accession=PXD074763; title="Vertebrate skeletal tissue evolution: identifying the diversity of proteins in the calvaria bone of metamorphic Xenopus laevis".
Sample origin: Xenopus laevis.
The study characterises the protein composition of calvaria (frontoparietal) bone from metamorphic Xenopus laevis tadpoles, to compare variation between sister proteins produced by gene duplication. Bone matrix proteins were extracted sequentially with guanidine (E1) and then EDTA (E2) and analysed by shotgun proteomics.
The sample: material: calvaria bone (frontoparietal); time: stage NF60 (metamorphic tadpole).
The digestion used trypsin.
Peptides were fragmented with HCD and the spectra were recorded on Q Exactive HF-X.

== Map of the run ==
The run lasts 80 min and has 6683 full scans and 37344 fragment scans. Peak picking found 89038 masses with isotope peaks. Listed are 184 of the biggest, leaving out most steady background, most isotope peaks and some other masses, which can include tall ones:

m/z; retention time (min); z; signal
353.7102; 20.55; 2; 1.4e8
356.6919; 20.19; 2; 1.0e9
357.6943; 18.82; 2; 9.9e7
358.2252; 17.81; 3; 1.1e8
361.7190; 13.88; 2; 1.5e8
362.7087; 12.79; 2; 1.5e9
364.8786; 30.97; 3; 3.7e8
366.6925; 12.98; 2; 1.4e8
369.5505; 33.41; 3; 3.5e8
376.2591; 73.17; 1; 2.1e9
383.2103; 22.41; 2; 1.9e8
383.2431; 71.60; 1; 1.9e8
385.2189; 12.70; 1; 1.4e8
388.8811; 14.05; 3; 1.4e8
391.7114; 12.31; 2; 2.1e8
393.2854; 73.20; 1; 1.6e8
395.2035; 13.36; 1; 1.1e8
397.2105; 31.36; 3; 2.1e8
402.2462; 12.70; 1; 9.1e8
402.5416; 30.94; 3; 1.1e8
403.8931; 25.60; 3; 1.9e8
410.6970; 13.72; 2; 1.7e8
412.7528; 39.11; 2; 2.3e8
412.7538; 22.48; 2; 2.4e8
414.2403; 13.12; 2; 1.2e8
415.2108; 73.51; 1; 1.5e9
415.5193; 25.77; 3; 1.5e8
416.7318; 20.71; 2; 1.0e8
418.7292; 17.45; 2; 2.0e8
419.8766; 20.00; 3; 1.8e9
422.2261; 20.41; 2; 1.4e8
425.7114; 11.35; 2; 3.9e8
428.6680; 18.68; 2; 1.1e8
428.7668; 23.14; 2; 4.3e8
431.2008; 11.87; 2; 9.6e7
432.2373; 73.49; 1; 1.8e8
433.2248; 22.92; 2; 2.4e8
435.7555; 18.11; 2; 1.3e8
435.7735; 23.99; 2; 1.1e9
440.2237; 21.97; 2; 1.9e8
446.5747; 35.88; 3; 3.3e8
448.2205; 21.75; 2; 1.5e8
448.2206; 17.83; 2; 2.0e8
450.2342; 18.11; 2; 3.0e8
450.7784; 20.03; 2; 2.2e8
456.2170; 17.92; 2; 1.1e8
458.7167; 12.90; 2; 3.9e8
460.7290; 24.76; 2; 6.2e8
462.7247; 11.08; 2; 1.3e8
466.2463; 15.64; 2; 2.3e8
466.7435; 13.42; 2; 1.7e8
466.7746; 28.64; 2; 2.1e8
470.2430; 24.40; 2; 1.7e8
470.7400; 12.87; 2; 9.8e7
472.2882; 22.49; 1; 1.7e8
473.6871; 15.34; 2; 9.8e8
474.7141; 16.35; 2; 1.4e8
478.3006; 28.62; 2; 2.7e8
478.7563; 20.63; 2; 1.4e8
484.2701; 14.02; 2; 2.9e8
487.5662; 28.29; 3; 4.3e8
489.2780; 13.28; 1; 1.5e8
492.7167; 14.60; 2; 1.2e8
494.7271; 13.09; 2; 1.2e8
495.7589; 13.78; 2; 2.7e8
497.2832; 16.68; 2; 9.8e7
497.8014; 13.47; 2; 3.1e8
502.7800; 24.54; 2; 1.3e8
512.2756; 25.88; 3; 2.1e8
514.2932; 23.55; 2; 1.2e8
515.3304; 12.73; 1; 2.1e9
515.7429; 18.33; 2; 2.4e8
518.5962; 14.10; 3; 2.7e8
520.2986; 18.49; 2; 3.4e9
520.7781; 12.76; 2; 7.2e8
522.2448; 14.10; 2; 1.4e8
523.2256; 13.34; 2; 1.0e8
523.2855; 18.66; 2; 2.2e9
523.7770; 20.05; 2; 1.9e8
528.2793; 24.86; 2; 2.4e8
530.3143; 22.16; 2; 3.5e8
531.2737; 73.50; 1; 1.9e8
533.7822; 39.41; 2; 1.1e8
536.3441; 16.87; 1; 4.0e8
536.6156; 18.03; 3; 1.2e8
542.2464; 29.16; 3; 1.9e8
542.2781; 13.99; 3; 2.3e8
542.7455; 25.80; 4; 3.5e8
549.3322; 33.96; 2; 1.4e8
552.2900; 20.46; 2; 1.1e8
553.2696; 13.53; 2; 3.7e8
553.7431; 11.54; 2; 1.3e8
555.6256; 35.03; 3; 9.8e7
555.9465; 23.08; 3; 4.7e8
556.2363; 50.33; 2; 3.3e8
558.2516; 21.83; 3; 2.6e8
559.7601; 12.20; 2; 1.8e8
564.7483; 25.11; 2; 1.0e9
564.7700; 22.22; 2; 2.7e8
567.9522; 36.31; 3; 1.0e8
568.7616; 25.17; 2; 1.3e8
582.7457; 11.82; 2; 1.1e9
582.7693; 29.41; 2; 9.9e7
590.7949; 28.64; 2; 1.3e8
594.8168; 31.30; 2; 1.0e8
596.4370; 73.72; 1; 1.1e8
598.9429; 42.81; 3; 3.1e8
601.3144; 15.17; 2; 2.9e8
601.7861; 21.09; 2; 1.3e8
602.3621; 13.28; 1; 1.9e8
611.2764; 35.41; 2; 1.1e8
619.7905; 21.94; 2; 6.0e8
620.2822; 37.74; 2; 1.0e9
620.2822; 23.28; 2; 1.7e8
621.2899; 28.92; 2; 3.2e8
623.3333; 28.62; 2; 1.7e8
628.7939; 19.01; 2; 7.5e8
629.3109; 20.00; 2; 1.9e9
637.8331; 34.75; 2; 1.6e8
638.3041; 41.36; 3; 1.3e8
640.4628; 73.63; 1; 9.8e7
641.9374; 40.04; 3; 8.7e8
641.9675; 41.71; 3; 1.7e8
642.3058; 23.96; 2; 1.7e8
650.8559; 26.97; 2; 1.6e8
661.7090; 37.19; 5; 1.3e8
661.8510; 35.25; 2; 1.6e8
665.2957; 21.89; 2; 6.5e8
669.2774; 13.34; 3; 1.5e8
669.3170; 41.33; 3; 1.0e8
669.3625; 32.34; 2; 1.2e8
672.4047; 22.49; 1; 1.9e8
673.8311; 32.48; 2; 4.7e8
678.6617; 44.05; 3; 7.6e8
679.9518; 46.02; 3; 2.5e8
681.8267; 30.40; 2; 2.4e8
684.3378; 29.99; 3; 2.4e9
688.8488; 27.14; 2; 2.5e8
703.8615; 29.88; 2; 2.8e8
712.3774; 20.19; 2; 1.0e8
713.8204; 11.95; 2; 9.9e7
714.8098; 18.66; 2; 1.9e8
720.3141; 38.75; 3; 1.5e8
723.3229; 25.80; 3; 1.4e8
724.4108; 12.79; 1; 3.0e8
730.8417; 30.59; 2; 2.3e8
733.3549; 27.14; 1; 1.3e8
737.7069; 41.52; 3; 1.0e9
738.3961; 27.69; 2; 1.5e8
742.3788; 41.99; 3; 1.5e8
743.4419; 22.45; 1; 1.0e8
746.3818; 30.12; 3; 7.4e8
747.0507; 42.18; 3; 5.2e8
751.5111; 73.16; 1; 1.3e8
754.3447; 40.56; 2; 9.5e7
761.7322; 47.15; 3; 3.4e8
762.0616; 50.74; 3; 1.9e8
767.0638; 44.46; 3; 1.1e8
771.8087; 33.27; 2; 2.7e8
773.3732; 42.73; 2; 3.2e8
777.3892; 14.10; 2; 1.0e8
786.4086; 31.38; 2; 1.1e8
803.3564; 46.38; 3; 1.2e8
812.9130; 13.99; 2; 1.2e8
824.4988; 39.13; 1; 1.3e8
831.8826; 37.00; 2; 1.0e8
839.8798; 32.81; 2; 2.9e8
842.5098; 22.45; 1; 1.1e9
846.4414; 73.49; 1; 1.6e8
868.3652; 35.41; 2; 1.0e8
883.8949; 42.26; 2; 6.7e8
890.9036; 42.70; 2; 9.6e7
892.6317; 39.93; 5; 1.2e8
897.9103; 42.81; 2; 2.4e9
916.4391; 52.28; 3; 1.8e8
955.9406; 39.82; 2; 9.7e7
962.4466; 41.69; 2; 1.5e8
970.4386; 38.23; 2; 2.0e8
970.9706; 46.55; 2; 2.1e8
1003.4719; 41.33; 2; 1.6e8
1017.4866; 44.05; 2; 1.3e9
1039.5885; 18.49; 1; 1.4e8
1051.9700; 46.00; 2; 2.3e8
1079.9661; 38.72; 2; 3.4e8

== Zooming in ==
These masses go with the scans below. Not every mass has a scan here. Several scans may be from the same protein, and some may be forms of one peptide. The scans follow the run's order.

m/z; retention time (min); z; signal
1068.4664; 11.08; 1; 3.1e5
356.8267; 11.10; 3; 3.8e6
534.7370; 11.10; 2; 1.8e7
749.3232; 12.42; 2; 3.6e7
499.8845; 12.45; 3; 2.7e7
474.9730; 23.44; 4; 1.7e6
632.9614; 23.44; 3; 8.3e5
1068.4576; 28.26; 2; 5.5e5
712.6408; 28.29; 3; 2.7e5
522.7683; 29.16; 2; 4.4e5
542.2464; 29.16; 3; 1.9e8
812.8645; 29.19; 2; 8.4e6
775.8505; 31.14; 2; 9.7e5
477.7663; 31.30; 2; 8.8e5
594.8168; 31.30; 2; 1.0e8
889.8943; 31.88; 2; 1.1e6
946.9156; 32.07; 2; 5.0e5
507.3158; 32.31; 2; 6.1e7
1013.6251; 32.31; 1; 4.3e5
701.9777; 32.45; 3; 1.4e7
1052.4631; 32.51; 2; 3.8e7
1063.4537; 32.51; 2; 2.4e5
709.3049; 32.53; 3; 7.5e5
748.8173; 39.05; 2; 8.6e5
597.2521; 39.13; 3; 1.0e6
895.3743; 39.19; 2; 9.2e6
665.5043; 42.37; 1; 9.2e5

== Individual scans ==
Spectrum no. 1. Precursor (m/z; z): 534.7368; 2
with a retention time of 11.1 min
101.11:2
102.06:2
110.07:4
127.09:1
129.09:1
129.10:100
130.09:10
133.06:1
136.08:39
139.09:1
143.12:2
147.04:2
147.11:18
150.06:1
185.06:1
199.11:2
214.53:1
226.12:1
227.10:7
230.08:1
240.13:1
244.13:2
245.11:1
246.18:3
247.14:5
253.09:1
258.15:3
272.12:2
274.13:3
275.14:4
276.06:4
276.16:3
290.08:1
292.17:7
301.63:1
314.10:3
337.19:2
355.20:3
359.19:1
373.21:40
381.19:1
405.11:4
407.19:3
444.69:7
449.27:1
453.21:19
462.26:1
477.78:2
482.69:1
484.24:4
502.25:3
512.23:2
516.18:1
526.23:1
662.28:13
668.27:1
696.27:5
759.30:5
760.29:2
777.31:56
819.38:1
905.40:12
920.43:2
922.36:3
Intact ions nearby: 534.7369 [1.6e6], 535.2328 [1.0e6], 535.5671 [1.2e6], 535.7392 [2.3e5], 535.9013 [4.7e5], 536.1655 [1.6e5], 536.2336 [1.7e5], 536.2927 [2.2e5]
Labelled peaks: immonium K 101.11; immonium E 102.06; y1-H2O 129.10; y1-NH3 130.09; immonium Y 136.08; y1 147.11; int EP-CO 199.11; int EP 227.10; int KD 244.13; y2-H2O 258.15; b2-NH3 275.14; int DC[+57.0215] 276.06; y2 276.16; int C[+57.0215]E 290.08; b2 292.17; y3-H2O 355.20; y3 373.21; int DC[+57.0215]E 405.11; b3 407.19; y7-NH3^2 444.69; y7^2 453.21; y4-H2O 484.24; y4 502.25; int C[+57.0215]EPE 516.18; y5 662.28; a5 668.27; b5 696.27; y6-H2O 759.30; y6-NH3 760.29; y6 777.31; y7 905.40; b7 922.36
Candidate: YKDC[+57.0215]EPEK
P(correct): 99%
Protein: Prothrombin (f2.L, Q4QR53)

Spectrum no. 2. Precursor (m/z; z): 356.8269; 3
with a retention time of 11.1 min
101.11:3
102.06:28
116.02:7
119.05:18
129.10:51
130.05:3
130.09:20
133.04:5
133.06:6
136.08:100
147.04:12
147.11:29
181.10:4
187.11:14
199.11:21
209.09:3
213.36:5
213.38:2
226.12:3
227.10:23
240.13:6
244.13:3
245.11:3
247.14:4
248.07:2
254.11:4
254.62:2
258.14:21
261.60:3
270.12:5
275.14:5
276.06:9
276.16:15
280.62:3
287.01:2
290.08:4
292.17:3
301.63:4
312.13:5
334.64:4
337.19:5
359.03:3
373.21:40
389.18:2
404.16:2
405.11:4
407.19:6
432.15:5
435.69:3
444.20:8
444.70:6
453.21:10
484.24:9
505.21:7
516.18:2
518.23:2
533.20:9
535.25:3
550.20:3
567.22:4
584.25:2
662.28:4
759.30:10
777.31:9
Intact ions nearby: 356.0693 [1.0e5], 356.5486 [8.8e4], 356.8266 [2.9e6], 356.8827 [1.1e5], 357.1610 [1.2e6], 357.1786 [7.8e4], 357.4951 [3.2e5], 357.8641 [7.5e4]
The same neutral mass as scan 1, in a different charge state and at about the same time. Shared peaks include scan 1's b2, b3, y1, y2, y3, y5, y6 and y7^2.
Labelled peaks: immonium K 101.11; immonium E 102.06; y1-H2O 129.10; y1-NH3 130.09; immonium C(cam) 133.04; immonium Y 136.08; y1 147.11; y3^2 187.11; int EP-CO 199.11; int EP-H2O 209.09; int EP 227.10; int KD 244.13; int DC[+57.0215]-CO 248.07; y2-H2O 258.14; b2-NH3 275.14; int DC[+57.0215] 276.06; y2 276.16; int C[+57.0215]E 290.08; b2 292.17; y3 373.21; b3-H2O 389.18; int KDC[+57.0215] 404.16; int DC[+57.0215]E 405.11; b3 407.19; y7-H2O^2 444.20; y7-NH3^2 444.70; y7^2 453.21; y4-H2O 484.24; int C[+57.0215]EPE 516.18; int KDC[+57.0215]E 533.20; b4-NH3 550.20; b4 567.22; y5 662.28; y6-H2O 759.30; y6 777.31
Candidate: YKDC[+57.0215]EPEK
P(correct): 99%
Protein: Prothrombin (f2.L, Q4QR53)

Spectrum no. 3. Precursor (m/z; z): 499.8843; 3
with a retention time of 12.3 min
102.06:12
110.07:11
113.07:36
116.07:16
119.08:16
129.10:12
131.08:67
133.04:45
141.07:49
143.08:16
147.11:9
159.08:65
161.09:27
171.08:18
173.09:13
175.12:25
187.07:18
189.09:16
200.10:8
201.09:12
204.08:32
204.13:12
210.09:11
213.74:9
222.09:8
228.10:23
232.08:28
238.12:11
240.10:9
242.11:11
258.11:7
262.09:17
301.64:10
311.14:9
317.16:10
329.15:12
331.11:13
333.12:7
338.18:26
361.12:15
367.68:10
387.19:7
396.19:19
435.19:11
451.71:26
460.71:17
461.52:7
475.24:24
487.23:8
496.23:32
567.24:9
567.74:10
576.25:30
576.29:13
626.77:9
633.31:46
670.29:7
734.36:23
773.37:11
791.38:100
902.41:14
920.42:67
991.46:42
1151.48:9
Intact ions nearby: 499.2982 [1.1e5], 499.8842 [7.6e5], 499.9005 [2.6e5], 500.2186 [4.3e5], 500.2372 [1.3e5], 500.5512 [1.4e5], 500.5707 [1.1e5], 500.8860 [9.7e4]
Labelled peaks: immonium E 102.06; immonium H 110.07; a2 131.08; immonium C(cam) 133.04; b2-H2O 141.07; b2 159.08; int TS-CO 161.09; int TS-H2O 171.08; int AE-CO 173.09; y1 175.12; int EG 187.07; int TS 189.09; int AE 201.09; int C[+57.0215]A-CO 204.08; b3-H2O 228.10; int C[+57.0215]A 232.08; y3^2 238.12; int AEG-H2O 240.10; int AEG 258.11; int TC[+57.0215] 262.09; y5^2 317.16; b4-H2O 329.15; int TC[+57.0215]A 333.12; y2 338.18; int C[+57.0215]AE 361.12; y6^2 367.68; y7-H2O^2 387.19; y7^2 396.19; y8-H2O^2 451.71; y8^2 460.71; y3 475.24; y9-H2O^2 487.23; y9^2 496.23; y10-H2O^2 567.24; y10-NH3^2 567.74; y10^2 576.25; y4 576.29; y11^2 626.77; y5 633.31; y12^2 670.29; y6 734.36; y7-H2O 773.37; y7 791.38; y8-H2O 902.41; y8 920.42; y9 991.46; y10 1151.48
Candidate: GTSTC[+57.0215]AEGTGTHYR
P(correct): 99%
Protein: Prothrombin (f2.L, Q4QR53)

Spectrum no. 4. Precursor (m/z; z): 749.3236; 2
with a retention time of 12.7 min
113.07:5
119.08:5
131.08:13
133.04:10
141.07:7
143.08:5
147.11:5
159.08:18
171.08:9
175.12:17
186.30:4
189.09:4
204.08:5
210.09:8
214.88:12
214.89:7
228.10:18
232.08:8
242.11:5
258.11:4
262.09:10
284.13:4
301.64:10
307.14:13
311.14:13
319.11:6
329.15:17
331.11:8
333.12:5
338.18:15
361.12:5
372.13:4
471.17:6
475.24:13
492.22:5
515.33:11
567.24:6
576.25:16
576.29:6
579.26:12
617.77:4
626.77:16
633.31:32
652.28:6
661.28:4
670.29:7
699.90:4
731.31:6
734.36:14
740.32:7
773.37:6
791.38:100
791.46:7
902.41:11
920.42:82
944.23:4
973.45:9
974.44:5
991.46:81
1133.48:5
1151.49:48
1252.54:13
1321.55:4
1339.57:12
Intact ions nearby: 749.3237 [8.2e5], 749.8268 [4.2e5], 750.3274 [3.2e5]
The same neutral mass as scan 3, at another charge and at about the same time. Shared peaks include that scan's y6, y7, y8, y9, y10, y10^2, y11^2 and y12^2.
Labelled peaks: a2 131.08; immonium C(cam) 133.04; b2-H2O 141.07; b2 159.08; int TS-H2O 171.08; y1 175.12; int TS 189.09; int C[+57.0215]A-CO 204.08; b3-H2O 228.10; int C[+57.0215]A 232.08; int AEG 258.11; int TC[+57.0215] 262.09; b4-H2O 329.15; int TC[+57.0215]A 333.12; y2 338.18; int C[+57.0215]AE 361.12; y3 475.24; y10-H2O^2 567.24; y10^2 576.25; y4 576.29; y11-H2O^2 617.77; y11^2 626.77; y5 633.31; y12-H2O^2 661.28; y12^2 670.29; y6 734.36; precursor-H2O^2 740.32; y7-H2O 773.37; y7 791.38; y8-H2O 902.41; y8 920.42; y9-H2O 973.45; y9-NH3 974.44; y9 991.46; y10-H2O 1133.48; y10 1151.49; y11 1252.54; y12 1339.57
Candidate: GTSTC[+57.0215]AEGTGTHYR
P(correct): 99%
Protein: Prothrombin (f2.L, Q4QR53)

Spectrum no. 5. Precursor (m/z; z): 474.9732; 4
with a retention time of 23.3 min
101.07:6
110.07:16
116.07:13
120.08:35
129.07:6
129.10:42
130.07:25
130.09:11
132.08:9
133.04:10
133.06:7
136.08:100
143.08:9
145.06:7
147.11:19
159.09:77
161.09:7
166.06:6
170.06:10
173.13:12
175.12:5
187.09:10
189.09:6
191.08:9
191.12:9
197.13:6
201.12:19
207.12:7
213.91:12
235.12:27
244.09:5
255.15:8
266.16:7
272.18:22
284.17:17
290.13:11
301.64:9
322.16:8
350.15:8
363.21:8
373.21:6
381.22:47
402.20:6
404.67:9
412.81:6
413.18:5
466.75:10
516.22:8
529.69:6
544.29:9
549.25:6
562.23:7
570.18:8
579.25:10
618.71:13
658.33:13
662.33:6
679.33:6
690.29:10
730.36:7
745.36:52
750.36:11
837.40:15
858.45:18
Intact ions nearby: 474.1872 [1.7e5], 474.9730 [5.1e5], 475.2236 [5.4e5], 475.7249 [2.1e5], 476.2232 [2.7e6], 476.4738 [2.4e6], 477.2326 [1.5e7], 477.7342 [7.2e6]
Labelled peaks: immonium Q 101.07; immonium H 110.07; y1-H2O 129.10; y1-NH3 130.09; immonium C(cam) 133.04; immonium Y 136.08; b2 145.06; y1 147.11; immonium W 159.09; int IS-CO 173.13; y3^2 191.12; int IS 201.12; int PH-CO 207.12; int PH 235.12; b3-H2O 255.15; y2-H2O 266.16; y2 284.17; int YW-CO 322.16; int YW 350.15; y3-H2O 363.21; y3 381.22; b4 402.20; y4 544.29; b5 562.23; y5 658.33; b6 690.29; y6 745.36; y7 858.45
Candidate: SGKEC[+57.0215]QYWISNYPHK
P(correct): 99%
Protein: Prothrombin (f2.L, Q4QR53)

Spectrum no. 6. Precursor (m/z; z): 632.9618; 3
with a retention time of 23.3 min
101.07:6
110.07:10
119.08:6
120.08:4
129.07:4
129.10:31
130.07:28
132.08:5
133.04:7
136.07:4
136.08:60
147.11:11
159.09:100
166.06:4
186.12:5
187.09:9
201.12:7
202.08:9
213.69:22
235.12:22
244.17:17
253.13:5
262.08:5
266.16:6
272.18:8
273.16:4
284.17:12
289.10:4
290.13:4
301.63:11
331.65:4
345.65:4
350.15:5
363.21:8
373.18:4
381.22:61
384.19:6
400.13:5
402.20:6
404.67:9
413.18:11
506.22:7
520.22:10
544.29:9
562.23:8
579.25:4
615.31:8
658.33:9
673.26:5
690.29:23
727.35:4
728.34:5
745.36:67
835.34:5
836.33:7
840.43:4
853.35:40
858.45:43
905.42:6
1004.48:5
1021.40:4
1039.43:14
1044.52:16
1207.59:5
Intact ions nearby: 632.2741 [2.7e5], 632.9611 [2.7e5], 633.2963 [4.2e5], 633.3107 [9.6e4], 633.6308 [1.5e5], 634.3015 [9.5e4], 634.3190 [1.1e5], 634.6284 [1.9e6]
Same neutral mass as scan 5, in a different charge state and at about the same time. Recurring here: that scan's b6, y1, y2, y3, y4, y5, y6 and y7.
Labelled peaks: immonium Q 101.07; immonium H 110.07; y1-H2O 129.10; immonium C(cam) 133.04; immonium Y 136.08; y1 147.11; immonium W 159.09; int GK 186.12; int IS 201.12; int SN 202.08; int PH 235.12; y2-H2O 266.16; b3 273.16; y2 284.17; int C[+57.0215]Q 289.10; b6^2 345.65; int YW 350.15; y3-H2O 363.21; y6^2 373.18; y3 381.22; b4-H2O 384.19; b4 402.20; b8^2 520.22; y4 544.29; b5 562.23; y5 658.33; b6-NH3 673.26; b6 690.29; y6-H2O 727.35; y6-NH3 728.34; y6 745.36; b7-H2O 835.34; b7-NH3 836.33; y7-H2O 840.43; b7 853.35; y7 858.45; y14^2 905.42; b8 1039.43; y8 1044.52; y9 1207.59
Candidate: SGKEC[+57.0215]QYWISNYPHK
P(correct): 99%
Protein: Prothrombin (f2.L, Q4QR53)

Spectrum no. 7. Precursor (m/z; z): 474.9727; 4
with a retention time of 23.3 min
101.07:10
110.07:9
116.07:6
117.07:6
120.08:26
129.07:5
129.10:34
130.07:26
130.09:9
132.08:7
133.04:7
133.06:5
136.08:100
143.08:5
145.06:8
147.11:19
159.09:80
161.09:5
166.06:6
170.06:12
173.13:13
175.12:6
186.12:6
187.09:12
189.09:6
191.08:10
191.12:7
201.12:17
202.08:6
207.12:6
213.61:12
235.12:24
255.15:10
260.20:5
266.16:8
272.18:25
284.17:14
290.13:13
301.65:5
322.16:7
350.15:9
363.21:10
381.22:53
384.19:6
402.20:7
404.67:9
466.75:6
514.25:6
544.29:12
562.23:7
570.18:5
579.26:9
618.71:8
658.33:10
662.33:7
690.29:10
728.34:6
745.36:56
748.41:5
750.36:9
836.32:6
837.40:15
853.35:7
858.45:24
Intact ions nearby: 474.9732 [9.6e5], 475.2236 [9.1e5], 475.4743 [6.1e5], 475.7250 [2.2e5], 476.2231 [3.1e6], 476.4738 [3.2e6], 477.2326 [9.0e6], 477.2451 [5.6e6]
The same neutral mass as scan 6, in a different charge state and at about the same time. The peaks in common include that scan's b7, y1, y2, y3, y4, y5, y6 and y7.
Labelled peaks: immonium Q 101.07; immonium H 110.07; a2 117.07; y1-H2O 129.10; y1-NH3 130.09; immonium C(cam) 133.04; immonium Y 136.08; b2 145.06; y1 147.11; immonium W 159.09; int IS-CO 173.13; int GK 186.12; y3^2 191.12; int IS 201.12; int SN 202.08; int PH-CO 207.12; int PH 235.12; y2-H2O 266.16; y2 284.17; int YW-CO 322.16; int YW 350.15; y3-H2O 363.21; y3 381.22; b4-H2O 384.19; b4 402.20; y8-NH3^2 514.25; y4 544.29; b5 562.23; y5 658.33; b6 690.29; y6-NH3 728.34; y6 745.36; b7-NH3 836.32; b7 853.35; y7 858.45
Candidate: SGKEC[+57.0215]QYWISNYPHK
P(correct): 99%
Protein: Prothrombin (f2.L, Q4QR53)

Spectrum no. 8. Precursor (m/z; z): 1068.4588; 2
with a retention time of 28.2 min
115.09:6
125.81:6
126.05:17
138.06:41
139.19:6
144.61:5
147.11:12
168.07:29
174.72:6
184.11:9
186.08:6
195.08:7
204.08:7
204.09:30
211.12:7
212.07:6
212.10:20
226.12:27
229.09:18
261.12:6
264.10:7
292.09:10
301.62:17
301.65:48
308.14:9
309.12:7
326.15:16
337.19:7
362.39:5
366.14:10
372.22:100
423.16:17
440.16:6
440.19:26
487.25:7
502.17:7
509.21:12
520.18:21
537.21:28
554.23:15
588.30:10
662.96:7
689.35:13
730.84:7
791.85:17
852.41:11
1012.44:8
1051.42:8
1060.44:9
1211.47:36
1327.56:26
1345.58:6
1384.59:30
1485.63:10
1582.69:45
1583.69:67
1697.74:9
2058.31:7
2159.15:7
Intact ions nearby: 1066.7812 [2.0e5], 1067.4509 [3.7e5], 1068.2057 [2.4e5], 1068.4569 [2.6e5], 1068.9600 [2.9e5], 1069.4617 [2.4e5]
Labelled peaks: y1 147.11; a2 184.11; b2-NH3 195.08; b2 212.10; int PQ 226.12; int NN 229.09; b3-H2O 308.14; b3-NH3 309.12; b3 326.15; y3 372.22; b4-NH3 423.16; b4 440.19; y4 487.25; b5-NH3 537.21; b5 554.23; y5 588.30; y6 689.35; y13^2 791.85; y7 852.41; y8 1012.44; y10 1327.56; y11 1384.59; y12 1485.63; y13 1582.69; y13 M+1 1583.69
Candidate: NPNNNPTGPW[+31.9898]C[+57.0215]YTTDPQK
P(correct): 90%
Protein: Prothrombin (f2.L, Q4QR53)

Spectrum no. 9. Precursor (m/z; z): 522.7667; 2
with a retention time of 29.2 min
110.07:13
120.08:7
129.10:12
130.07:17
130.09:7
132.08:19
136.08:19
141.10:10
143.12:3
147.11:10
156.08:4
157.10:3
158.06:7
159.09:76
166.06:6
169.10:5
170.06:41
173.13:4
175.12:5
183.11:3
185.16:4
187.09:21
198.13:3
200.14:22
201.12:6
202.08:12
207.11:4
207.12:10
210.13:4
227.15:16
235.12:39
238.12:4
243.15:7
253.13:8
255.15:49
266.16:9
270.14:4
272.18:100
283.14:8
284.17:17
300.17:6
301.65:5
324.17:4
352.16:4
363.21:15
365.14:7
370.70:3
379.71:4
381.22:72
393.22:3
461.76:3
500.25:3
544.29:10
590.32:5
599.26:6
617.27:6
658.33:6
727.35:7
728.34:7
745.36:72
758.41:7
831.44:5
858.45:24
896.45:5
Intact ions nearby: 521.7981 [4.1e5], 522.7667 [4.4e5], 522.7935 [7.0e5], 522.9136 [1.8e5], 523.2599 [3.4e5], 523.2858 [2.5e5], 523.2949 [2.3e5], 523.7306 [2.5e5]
Compared with scan 7, this peptide measures about 852.34 Da lighter. The peaks in common include scan 7's y1, y2, y3, y4, y5, y6 and y7.
Labelled peaks: immonium H 110.07; y1-H2O 129.10; y1-NH3 130.09; immonium Y 136.08; y1 147.11; immonium W 159.09; int IS-CO 173.13; int IS-H2O 183.11; int IS 201.12; int SN 202.08; int PH-CO 207.12; int PH 235.12; y2-H2O 266.16; a2 272.18; y2 284.17; b2 300.17; y3-H2O 363.21; int SNY 365.14; y3 381.22; y4 544.29; y5 658.33; y6-H2O 727.35; y6-NH3 728.34; y6 745.36; y7 858.45
Candidate: WISNYPHK
P(correct): 99%
Protein: Prothrombin (f2.L, Q4QR53)

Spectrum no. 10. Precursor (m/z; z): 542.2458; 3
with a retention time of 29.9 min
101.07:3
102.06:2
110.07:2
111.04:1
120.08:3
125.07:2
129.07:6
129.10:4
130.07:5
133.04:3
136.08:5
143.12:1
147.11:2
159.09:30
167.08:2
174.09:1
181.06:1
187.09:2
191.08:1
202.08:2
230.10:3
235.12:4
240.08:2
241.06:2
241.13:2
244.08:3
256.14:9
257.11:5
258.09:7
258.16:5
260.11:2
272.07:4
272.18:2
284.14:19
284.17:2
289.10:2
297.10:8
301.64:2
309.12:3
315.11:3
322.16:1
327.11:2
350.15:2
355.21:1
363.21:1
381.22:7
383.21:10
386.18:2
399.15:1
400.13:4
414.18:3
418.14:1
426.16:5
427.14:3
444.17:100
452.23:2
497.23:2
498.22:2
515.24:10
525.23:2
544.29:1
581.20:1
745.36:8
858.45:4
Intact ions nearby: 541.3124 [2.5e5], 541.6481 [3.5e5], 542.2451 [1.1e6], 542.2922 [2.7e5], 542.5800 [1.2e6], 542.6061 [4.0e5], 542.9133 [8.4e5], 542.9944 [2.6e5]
Against scan 7, the neutral mass is about 272.15 Da lighter. The peaks in common include scan 7's y1, y2, y3, y4, y6 and y7. Moved by the same mass: that scan's b6 to 418.14 (b3 here), b7 to 581.20 (b4 here).
Labelled peaks: immonium Q 101.07; a1 102.06; immonium H 110.07; y1-H2O 129.10; immonium C(cam) 133.04; immonium Y 136.08; y1 147.11; immonium W 159.09; b2-H2O 272.07; y2 284.17; y3-H2O 363.21; y3 381.22; b3-H2O 400.13; b3 418.14; y4 544.29; b4 581.20; y6 745.36; y7 858.45
Candidate: EC[+57.0215]QYWISNYPHK
P(correct): 99%
Protein: Prothrombin (f2.L, Q4QR53)

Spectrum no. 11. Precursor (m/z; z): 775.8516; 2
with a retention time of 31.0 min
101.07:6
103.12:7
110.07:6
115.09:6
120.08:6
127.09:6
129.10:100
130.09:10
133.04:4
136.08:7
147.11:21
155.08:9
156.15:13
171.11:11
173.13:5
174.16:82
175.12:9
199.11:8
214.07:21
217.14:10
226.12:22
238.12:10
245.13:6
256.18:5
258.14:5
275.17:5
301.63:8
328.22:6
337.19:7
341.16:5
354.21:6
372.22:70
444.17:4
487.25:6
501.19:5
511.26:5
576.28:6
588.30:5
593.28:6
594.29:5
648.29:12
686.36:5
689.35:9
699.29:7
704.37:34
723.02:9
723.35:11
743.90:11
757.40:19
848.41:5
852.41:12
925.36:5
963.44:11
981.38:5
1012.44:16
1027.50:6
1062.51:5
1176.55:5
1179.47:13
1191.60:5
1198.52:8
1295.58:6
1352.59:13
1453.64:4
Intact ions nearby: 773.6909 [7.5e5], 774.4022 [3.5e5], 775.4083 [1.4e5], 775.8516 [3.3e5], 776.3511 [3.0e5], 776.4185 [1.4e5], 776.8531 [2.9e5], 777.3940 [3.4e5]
Relative to scan 8, the neutral mass is about 585.21 Da lighter. The peaks in common include scan 8's y1, y3, y4, y5, y6, y7 and y8.
Labelled peaks: immonium Q 101.07; y1-H2O 129.10; y1-NH3 130.09; immonium C(cam) 133.04; immonium Y 136.08; y1 147.11; a2 171.11; b2 199.11; b3-H2O 238.12; y2-NH3 258.14; y2 275.17; int GPW 341.16; y3-H2O 354.21; y3 372.22; int PWC[+57.0215] 444.17; y4 487.25; int GPWC[+57.0215] 501.19; y5 588.30; y10^2 648.29; y6 689.35; b6 699.29; y7 852.41; y8 1012.44; b10 1179.47; y9 1198.52; y10 1295.58; y11 1352.59; y12 1453.64
Candidate: PTGPWC[+57.0215]YTTDPQK
P(correct): 99%
Protein: Prothrombin (f2.L, Q4QR53)

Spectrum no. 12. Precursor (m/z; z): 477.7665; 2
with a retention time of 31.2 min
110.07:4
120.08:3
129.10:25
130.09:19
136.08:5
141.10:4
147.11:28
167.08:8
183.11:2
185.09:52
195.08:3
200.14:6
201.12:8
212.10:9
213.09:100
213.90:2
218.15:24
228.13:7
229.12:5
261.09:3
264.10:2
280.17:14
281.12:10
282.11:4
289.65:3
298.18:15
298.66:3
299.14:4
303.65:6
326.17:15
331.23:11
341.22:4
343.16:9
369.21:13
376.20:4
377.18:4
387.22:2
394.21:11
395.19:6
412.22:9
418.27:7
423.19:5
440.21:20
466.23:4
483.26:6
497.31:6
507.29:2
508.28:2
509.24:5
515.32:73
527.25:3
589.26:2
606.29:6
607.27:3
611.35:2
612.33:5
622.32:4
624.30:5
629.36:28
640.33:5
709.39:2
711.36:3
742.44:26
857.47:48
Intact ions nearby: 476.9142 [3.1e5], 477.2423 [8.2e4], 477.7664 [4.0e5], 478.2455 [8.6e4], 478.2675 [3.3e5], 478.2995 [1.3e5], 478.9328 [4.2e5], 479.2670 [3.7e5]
Labelled peaks: y1-H2O 129.10; y1-NH3 130.09; y1 147.11; a2 185.09; b2-H2O 195.08; y2-H2O 200.14; y2-NH3 201.12; int NP 212.10; b2 213.09; y2 218.15; int IN 228.13; int DI 229.12; int NPS-H2O 281.12; a3 298.18; int NPS 299.14; b3 326.17; y3 331.23; int DIN 343.16; int PSLA 369.21; a4 412.22; y4 418.27; b4-NH3 423.19; b4 440.21; y5-H2O 497.31; y5 515.32; b6-H2O 606.29; b6-NH3 607.27; y6-H2O 611.35; y6-NH3 612.33; b6 624.30; y6 629.36; y7 742.44; y8 857.47
Candidate: PDINPSLAK
P(correct): 99%
Protein: Prothrombin (f2.L, Q4QR53)

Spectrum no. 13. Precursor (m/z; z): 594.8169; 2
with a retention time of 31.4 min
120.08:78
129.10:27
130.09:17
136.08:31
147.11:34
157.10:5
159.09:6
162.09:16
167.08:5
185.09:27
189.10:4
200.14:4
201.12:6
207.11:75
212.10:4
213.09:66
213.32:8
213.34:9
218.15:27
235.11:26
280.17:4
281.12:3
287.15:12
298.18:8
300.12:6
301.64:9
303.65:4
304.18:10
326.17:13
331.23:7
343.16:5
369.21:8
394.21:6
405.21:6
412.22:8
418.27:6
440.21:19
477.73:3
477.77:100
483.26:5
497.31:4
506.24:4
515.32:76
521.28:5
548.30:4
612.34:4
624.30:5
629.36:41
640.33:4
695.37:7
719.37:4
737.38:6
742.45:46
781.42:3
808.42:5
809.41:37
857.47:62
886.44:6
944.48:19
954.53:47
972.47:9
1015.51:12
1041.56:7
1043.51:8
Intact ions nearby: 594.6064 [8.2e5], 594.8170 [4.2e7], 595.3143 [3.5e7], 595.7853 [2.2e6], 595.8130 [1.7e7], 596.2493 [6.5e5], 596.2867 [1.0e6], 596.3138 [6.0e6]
Relative to scan 12, this peptide measures about 234.10 Da heavier. The two peak together, so the shorter may have broken off the longer in the ion source. The peaks in common include scan 12's y1, y2, y3, y4, y5, y6, y7 and y8.
Labelled peaks: immonium F 120.08; y1-H2O 129.10; y1-NH3 130.09; y1 147.11; int SP-CO 157.10; int SP-H2O 167.08; int SP 185.09; y2-H2O 200.14; y2-NH3 201.12; a2 207.11; int NP 212.10; int PD 213.09; y2 218.15; b2 235.11; int PSL-H2O 280.17; int PSL 298.18; int SPD 300.12; int PDI 326.17; y3 331.23; int DIN 343.16; int PSLA 369.21; int INPS 412.22; y4 418.27; int PDIN 440.21; y9^2 477.77; y5-H2O 497.31; y5 515.32; y10^2 521.28; y6-NH3 612.34; int PDINPS 624.30; y6 629.36; y7 742.45; y8 857.47; y9 954.53; y10 1041.56
Candidate: FSPDINPSLAK
P(correct): 99%
Protein: Prothrombin (f2.L, Q4QR53)
Likely interfering peptide: FRPFFNYAK/2 at m/z 595.31, with b2 304.18; b4 548.30; b5 695.37; b6 809.41; y7 886.44; b7 972.47; b8 1043.51

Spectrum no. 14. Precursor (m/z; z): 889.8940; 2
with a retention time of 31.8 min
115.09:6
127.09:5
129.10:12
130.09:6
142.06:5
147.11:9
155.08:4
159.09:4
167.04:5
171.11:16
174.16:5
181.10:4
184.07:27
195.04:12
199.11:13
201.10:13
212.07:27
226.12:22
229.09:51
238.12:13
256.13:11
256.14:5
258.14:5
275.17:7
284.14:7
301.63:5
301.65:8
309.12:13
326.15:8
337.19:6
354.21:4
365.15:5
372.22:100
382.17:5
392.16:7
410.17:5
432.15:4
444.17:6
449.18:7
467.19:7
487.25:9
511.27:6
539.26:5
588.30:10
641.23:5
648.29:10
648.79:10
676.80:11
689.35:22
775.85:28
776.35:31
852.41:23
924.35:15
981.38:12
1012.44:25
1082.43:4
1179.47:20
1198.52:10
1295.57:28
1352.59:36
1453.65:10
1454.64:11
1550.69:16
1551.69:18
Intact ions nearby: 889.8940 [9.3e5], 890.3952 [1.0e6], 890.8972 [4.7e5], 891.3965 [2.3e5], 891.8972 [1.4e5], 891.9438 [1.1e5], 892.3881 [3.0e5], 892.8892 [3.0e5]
Relative to scan 11, the neutral mass is about 228.08 Da heavier. The peaks in common include scan 11's y6, y7, y8, y9, y10, y10^2, y11 and y12.
Labelled peaks: int GP-CO 127.09; y1-H2O 129.10; y1-NH3 130.09; y1 147.11; int GP 155.08; immonium W 159.09; int PT-CO 171.11; int PT-H2O 181.10; int PT 199.11; a2 201.10; b2-NH3 212.07; int PQ 226.12; b2 229.09; int PTG-H2O 238.12; int PTG 256.13; int PW-CO 256.14; y2-NH3 258.14; y2 275.17; int PW 284.14; b3-NH3 309.12; b3 326.15; y3-H2O 354.21; y3 372.22; b4-NH3 410.17; int PWC[+57.0215] 444.17; b5-NH3 467.19; y4 487.25; int PTGPW 539.26; y5 588.30; y10^2 648.29; y10^2 M+1 648.79; y11^2 676.80; y6 689.35; y13^2 775.85; y13^2 M+1 776.35; y7 852.41; y8 1012.44; y9 1198.52; y10 1295.57; y11 1352.59; y12 1453.65; y12 M+1 1454.64; y13 1550.69; y13 M+1 1551.69
Candidate: NNPTGPWC[+57.0215]YTTDPQK
P(correct): 99%
Protein: Prothrombin (f2.L, Q4QR53)

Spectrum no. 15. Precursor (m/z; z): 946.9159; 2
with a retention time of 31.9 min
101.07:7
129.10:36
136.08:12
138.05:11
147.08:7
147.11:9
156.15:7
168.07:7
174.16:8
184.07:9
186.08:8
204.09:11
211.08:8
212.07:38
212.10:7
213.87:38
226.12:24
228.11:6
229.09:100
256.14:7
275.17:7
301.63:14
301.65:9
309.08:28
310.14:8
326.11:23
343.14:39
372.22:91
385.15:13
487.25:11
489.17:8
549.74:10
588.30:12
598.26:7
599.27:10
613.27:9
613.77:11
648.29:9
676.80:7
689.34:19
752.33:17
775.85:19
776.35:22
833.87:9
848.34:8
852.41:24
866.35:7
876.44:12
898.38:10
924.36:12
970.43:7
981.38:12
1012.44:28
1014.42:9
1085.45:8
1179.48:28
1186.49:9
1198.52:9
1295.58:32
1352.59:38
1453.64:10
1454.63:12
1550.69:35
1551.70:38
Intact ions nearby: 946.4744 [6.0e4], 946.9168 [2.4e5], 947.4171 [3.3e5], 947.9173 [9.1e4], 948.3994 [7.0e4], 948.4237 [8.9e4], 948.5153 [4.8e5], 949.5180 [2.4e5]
Relative to scan 14, this peptide measures about 114.04 Da heavier. Recurring here: that scan's y9, y10, y10^2, y11, y11^2, y12, y13 and y13^2.
Labelled peaks: immonium Q 101.07; y1-H2O 129.10; immonium Y 136.08; y1 147.11; b2-H2O 211.08; b2-NH3 212.07; int NP 212.10; int PQ 226.12; b2 229.09; y2 275.17; b3-NH3 326.11; b3 343.14; y3 372.22; y4 487.25; y5 588.30; b6 598.26; y10^2 648.29; y11^2 676.80; y6 689.34; y13^2 775.85; y13^2 M+1 776.35; y7 852.41; y8 1012.44; y9 1198.52; y10 1295.58; y11 1352.59; y12 1453.64; y12 M+1 1454.63; y13 1550.69; y13 M+1 1551.70
Candidate: NNNPTGPWC[+57.0215]YTTDPQK
P(correct): 99%
Protein: Prothrombin (f2.L, Q4QR53)

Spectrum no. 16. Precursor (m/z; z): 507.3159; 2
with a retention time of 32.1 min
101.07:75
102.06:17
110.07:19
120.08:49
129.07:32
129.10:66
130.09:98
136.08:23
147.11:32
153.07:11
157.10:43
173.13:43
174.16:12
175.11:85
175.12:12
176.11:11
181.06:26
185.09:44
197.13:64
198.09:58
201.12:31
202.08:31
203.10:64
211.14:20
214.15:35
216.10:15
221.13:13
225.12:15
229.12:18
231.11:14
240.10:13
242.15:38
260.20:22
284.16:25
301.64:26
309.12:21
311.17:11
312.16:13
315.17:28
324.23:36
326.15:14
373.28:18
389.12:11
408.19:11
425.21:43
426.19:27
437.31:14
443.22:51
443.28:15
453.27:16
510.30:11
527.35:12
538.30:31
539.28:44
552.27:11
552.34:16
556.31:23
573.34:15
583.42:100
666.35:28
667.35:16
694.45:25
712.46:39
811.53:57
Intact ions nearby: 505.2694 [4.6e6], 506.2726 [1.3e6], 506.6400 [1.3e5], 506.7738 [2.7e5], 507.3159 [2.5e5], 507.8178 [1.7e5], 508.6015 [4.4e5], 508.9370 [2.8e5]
Labelled peaks: immonium E 102.06; y1-H2O 129.10; y1-NH3 130.09; y1 147.11; a2 175.11; b2-H2O 185.09; b2 203.10; y2 260.20; b3-H2O 284.16; int PLL 324.23; y3 373.28; int PLLI 437.31; int EPLL 453.27; y5 583.42; y6-H2O 694.45; y6 712.46; y7 811.53
Candidate: TTVEPLLIK
P(correct): 99%
Protein: Prothrombin (f2.L, Q4QR53)

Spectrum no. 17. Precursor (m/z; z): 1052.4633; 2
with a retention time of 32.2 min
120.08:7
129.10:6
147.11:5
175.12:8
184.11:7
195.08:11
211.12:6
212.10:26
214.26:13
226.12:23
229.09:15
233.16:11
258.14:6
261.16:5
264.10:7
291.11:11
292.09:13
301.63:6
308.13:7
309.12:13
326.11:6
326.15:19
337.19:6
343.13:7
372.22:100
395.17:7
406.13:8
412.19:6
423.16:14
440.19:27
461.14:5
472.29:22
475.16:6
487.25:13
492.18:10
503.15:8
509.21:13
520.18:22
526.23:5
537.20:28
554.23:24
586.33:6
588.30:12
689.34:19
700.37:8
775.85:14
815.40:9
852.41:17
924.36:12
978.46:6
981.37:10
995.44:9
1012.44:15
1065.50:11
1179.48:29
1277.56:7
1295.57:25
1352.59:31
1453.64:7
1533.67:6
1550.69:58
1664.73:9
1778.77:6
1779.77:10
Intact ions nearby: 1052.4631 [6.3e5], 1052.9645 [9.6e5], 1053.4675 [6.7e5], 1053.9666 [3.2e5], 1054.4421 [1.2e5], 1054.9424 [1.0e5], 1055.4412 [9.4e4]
Against scan 8, this peptide measures about 31.99 Da lighter. Shared peaks include scan 8's b5, y1, y3, y4, y5, y6, y7 and y8. Moved by the same mass, divided by the ion's charge: scan 8's y10 to 1295.57, y11 to 1352.59, y12 to 1453.64, y13 to 1550.69, y13^2 to 775.85.
Labelled peaks: y1-H2O 129.10; y1 147.11; a2 184.11; b2-NH3 195.08; b2 212.10; int PQ 226.12; int NN 229.09; y2-NH3 258.14; b3-H2O 308.13; b3-NH3 309.12; b3 326.15; int NNN 343.13; y3 372.22; a4 412.19; b4-NH3 423.16; b4 440.19; y4 487.25; a5 526.23; b5-NH3 537.20; b5 554.23; y5 588.30; y6 689.34; y13^2 775.85; y7 852.41; y17^2 995.44; y8 1012.44; y10-H2O 1277.56; y10 1295.57; y11 1352.59; y12 1453.64; y13-NH3 1533.67; y13 1550.69; y14 1664.73; y15 1778.77; y15 M+1 1779.77
Candidate: NPNNNPTGPWC[+57.0215]YTTDPQK
P(correct): 99%
Protein: Prothrombin (f2.L, Q4QR53)

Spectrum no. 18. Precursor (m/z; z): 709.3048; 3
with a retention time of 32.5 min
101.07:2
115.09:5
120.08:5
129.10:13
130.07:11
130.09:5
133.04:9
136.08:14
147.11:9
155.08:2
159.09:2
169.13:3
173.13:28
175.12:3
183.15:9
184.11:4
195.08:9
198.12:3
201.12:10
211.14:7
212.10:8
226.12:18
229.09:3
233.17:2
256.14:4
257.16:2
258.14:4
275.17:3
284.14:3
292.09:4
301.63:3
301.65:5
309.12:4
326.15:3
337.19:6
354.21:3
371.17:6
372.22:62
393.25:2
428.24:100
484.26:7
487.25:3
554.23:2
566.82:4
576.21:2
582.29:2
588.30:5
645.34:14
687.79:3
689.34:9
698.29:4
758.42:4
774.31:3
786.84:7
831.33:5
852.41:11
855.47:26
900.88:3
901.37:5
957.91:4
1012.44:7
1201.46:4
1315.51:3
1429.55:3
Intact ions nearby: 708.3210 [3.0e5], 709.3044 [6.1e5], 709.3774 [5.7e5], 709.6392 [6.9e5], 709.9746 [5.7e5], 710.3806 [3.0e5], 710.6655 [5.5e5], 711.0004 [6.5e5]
Labelled peaks: none made
Candidate: not identified

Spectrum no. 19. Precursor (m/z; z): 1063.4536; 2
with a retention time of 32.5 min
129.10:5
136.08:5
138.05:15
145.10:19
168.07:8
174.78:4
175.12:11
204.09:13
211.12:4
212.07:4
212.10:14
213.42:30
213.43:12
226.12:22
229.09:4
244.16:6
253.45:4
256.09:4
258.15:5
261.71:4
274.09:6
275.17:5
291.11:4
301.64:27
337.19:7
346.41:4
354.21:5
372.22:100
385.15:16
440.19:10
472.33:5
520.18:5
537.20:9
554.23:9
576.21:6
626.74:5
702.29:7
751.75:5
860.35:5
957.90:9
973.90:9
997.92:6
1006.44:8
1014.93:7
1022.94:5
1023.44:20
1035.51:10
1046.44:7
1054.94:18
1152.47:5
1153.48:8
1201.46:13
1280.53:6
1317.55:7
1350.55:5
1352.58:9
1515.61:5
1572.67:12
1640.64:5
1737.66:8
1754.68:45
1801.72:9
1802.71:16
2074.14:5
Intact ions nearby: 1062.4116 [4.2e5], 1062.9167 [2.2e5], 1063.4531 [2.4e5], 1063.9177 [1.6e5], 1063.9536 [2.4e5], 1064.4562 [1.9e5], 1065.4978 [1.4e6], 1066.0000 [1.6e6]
Labelled peaks: y1-H2O 129.10; immonium Y 136.08; b2 212.10; y2-NH3 258.15; y2 275.17; y3-H2O 354.21; y3 372.22; b4 440.19; b5-NH3 537.20; b5 554.23; y16^2 957.90; y17-NH3^2 997.92; y17^2 1006.44; precursor-NH3^2 1054.94; y10 1317.55; y13 1572.67; b15-NH3 1737.66; b15 1754.68
Candidate: NPNNNPTGPWC[+57.0215]YTTDPQK with a sodium ion in place of a proton (+21.982 Da) (unlocalised)
P(correct): 40%
Protein: Prothrombin (f2.L, Q4QR53), if the peptide is right

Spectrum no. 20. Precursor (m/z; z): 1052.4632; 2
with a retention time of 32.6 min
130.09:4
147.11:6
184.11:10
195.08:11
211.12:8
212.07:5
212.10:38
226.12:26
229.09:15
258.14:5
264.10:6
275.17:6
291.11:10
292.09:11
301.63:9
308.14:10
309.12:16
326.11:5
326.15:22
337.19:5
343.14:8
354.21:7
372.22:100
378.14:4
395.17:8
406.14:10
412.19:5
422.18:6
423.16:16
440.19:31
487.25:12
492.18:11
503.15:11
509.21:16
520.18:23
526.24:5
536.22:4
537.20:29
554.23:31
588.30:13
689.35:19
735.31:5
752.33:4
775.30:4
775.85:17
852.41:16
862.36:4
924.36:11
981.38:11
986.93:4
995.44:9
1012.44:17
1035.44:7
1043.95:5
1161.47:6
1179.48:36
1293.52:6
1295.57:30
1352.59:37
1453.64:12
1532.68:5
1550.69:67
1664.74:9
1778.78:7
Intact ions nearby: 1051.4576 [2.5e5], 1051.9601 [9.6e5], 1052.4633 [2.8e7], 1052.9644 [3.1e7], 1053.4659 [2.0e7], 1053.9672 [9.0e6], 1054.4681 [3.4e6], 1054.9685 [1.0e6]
Same precursor as scan 17 and at about the same time. The peaks in common include scan 17's y10, y11, y12, y13, y13^2, y14, y15 and y17^2.
Labelled peaks: y1-NH3 130.09; y1 147.11; a2 184.11; b2-NH3 195.08; b2 212.10; int PQ 226.12; int NN 229.09; y2-NH3 258.14; y2 275.17; b3-H2O 308.14; b3-NH3 309.12; b3 326.15; int NNN 343.14; y3-H2O 354.21; y3 372.22; a4 412.19; b4-H2O 422.18; b4-NH3 423.16; b4 440.19; y4 487.25; a5 526.24; b5-H2O 536.22; b5-NH3 537.20; b5 554.23; y5 588.30; y6 689.35; b7-NH3 735.31; b7 752.33; y13^2 775.85; y7 852.41; y17-NH3^2 986.93; y17^2 995.44; y8 1012.44; precursor-NH3^2 1043.95; y10 1295.57; y11 1352.59; y12 1453.64; y13-H2O 1532.68; y13 1550.69; y14 1664.74; y15 1778.78
Candidate: NPNNNPTGPWC[+57.0215]YTTDPQK
P(correct): 99%
Protein: Prothrombin (f2.L, Q4QR53)

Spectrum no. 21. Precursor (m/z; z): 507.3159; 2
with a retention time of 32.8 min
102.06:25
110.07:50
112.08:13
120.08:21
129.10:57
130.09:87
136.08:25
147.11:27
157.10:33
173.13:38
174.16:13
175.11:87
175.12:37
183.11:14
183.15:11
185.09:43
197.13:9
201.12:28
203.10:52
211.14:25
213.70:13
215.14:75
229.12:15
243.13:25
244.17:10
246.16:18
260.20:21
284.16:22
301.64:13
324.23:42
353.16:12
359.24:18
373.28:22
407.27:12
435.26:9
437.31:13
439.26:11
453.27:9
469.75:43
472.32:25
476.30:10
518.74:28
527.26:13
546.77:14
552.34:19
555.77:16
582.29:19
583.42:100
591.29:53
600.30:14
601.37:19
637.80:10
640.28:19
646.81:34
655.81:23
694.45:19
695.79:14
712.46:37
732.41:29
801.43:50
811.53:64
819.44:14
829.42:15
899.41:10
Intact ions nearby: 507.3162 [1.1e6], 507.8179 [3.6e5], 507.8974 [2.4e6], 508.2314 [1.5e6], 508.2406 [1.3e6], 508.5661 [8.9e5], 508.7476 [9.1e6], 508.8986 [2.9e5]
Same precursor as scan 16. The peaks in common include scan 16's b2, y1, y2, y3, y5, y6 and y7.
Labelled peaks: immonium E 102.06; y1-H2O 129.10; y1-NH3 130.09; y1 147.11; a2 175.11; b2-H2O 185.09; b2 203.10; y2 260.20; b3-H2O 284.16; int PLL 324.23; y3 373.28; int PLLI 437.31; int VEPL 439.26; int EPLL 453.27; y5 583.42; y6-H2O 694.45; y6 712.46; y7 811.53
Candidate: TTVEPLLIK
P(correct): 99%
Protein: Prothrombin (f2.L, Q4QR53)

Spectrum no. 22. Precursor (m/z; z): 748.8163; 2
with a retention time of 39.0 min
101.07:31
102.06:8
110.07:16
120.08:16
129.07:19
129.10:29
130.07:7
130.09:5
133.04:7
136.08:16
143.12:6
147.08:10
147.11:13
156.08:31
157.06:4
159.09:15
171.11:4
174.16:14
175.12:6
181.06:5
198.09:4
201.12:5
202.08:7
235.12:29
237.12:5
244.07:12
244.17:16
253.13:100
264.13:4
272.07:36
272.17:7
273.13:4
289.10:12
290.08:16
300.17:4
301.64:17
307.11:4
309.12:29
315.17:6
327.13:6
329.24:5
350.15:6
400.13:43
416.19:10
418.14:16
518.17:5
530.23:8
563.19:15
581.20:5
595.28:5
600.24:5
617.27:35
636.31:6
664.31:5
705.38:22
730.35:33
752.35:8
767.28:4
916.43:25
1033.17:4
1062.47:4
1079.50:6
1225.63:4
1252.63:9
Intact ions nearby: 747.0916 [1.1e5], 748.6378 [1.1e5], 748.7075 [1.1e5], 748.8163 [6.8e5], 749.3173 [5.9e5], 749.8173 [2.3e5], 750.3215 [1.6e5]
Against scan 10, the neutral mass is about 128.10 Da lighter. Recurring here: scan 10's b3 and b4. Shifted by that mass: that scan's y2 to 156.08 (y1 here), y3 to 253.13 (y2 here), y4 to 416.19 (y3 here), y6 to 617.27 (y5 here), y7 to 730.35 (y6 here).
Labelled peaks: immonium Q 101.07; a1 102.06; immonium H 110.07; immonium C(cam) 133.04; immonium Y 136.08; y1 156.08; immonium W 159.09; int IS 201.12; int SN 202.08; y2-H2O 235.12; y2 253.13; b2-H2O 272.07; int WI-CO 272.17; int C[+57.0215]Q 289.10; b2 290.08; int WI 300.17; int ISN 315.17; int YW 350.15; b3-H2O 400.13; y3 416.19; b3 418.14; y4 530.23; b4-H2O 563.19; b4 581.20; y9-H2O^2 595.28; y5-NH3 600.24; y5 617.27; y6 730.35; b5 767.28; y7 916.43; y8-NH3 1062.47; y8 1079.50
Candidate: EC[+57.0215]QYWISNYPH
P(correct): 99%
Protein: Prothrombin (f2.L, Q4QR53)

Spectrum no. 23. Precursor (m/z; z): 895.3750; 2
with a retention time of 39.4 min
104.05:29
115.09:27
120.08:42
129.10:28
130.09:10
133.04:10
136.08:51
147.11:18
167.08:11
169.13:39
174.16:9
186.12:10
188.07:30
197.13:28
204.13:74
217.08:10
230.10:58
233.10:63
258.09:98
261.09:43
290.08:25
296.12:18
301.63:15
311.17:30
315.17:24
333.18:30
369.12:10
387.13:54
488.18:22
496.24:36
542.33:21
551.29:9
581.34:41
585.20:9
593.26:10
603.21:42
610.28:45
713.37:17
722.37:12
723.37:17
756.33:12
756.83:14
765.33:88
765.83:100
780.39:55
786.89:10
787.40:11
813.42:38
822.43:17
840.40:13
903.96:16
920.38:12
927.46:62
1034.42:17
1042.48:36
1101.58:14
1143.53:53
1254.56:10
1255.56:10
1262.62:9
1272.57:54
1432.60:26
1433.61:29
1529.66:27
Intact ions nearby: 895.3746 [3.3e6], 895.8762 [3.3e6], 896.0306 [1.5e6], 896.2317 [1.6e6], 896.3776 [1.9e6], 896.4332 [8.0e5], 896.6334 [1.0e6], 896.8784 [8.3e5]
Labelled peaks: immonium M 104.05; immonium F 120.08; y1-H2O 129.10; y1-NH3 130.09; immonium C(cam) 133.04; immonium Y 136.08; y1 147.11; y2-H2O 186.12; y2 204.13; int TD 217.08; int PC[+57.0215]-CO 230.10; a2 233.10; int PC[+57.0215] 258.09; b2 261.09; int C[+57.0215]E 290.08; y3-H2O 315.17; y3 333.18; int EPC[+57.0215]-H2O 369.12; int EPC[+57.0215] 387.13; int PC[+57.0215]ET 488.18; y4 496.24; y5-NH3 593.26; int PC[+57.0215]ETD 603.21; y5 610.28; y6 723.37; y13-H2O^2 756.33; y13-H2O^2 M+1 756.83; y13^2 765.33; y13^2 M+1 765.83; y7 780.39; y8 927.46; y9 1042.48; y10 1143.53; y11-H2O 1254.56; y11-H2O M+1 1255.56; y11 1272.57; y12 1432.60; y12 M+1 1433.61; y13 1529.66
Candidate: MEPC[+57.0215]ETDFGLNYEGK
P(correct): 99%
Protein: Prothrombin (f2.L, Q4QR53)

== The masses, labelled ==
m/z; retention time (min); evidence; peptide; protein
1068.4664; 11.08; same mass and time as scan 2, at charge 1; YKDC[+57.0215]EPEK; f2.L
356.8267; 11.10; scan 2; YKDC[+57.0215]EPEK; f2.L
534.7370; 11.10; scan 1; YKDC[+57.0215]EPEK; f2.L
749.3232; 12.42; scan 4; GTSTC[+57.0215]AEGTGTHYR; f2.L
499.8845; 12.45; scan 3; GTSTC[+57.0215]AEGTGTHYR; f2.L
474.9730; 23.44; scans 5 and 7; SGKEC[+57.0215]QYWISNYPHK; f2.L
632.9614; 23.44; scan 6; SGKEC[+57.0215]QYWISNYPHK; f2.L
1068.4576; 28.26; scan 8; NPNNNPTGPW[+31.9898]C[+57.0215]YTTDPQK; f2.L
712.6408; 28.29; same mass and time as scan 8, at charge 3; NPNNNPTGPW[+31.9898]C[+57.0215]YTTDPQK; f2.L
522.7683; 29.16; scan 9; WISNYPHK; f2.L
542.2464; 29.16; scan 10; EC[+57.0215]QYWISNYPHK; f2.L
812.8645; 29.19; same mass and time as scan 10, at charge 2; EC[+57.0215]QYWISNYPHK; f2.L
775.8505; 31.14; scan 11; PTGPWC[+57.0215]YTTDPQK; f2.L
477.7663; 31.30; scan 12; PDINPSLAK; f2.L
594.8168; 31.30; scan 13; FSPDINPSLAK; f2.L
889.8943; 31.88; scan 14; NNPTGPWC[+57.0215]YTTDPQK; f2.L
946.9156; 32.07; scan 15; NNNPTGPWC[+57.0215]YTTDPQK; f2.L
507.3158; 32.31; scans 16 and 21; TTVEPLLIK; f2.L
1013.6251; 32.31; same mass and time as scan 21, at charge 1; TTVEPLLIK; f2.L
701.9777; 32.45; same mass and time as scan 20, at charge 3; NPNNNPTGPWC[+57.0215]YTTDPQK; f2.L
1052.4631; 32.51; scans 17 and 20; NPNNNPTGPWC[+57.0215]YTTDPQK; f2.L
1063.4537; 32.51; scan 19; NPNNNPTGPWC[+57.0215]YTTDPQK with a sodium ion in place of a proton (+21.982 Da); the site is not settled (only a guess); f2.L, if the peptide is right
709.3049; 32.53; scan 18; no label; -
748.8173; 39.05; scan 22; EC[+57.0215]QYWISNYPH; f2.L
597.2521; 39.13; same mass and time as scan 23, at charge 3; MEPC[+57.0215]ETDFGLNYEGK; f2.L
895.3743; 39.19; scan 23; MEPC[+57.0215]ETDFGLNYEGK; f2.L
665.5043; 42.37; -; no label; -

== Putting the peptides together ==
- Scans 1, 2, 3, 4, 5, 6, 7, 8, 9, 10, 11, 12, 13, 14, 15, 16, 17, 20, 21, 22 and 23: 14 peptides of Prothrombin (f2.L, Q4QR53). These scans cover residues 85-92, 104-117, 125-139, 142-152, 157-174, 189-197 and 204-218 of its 607 residues. Scan 19 may belong here too.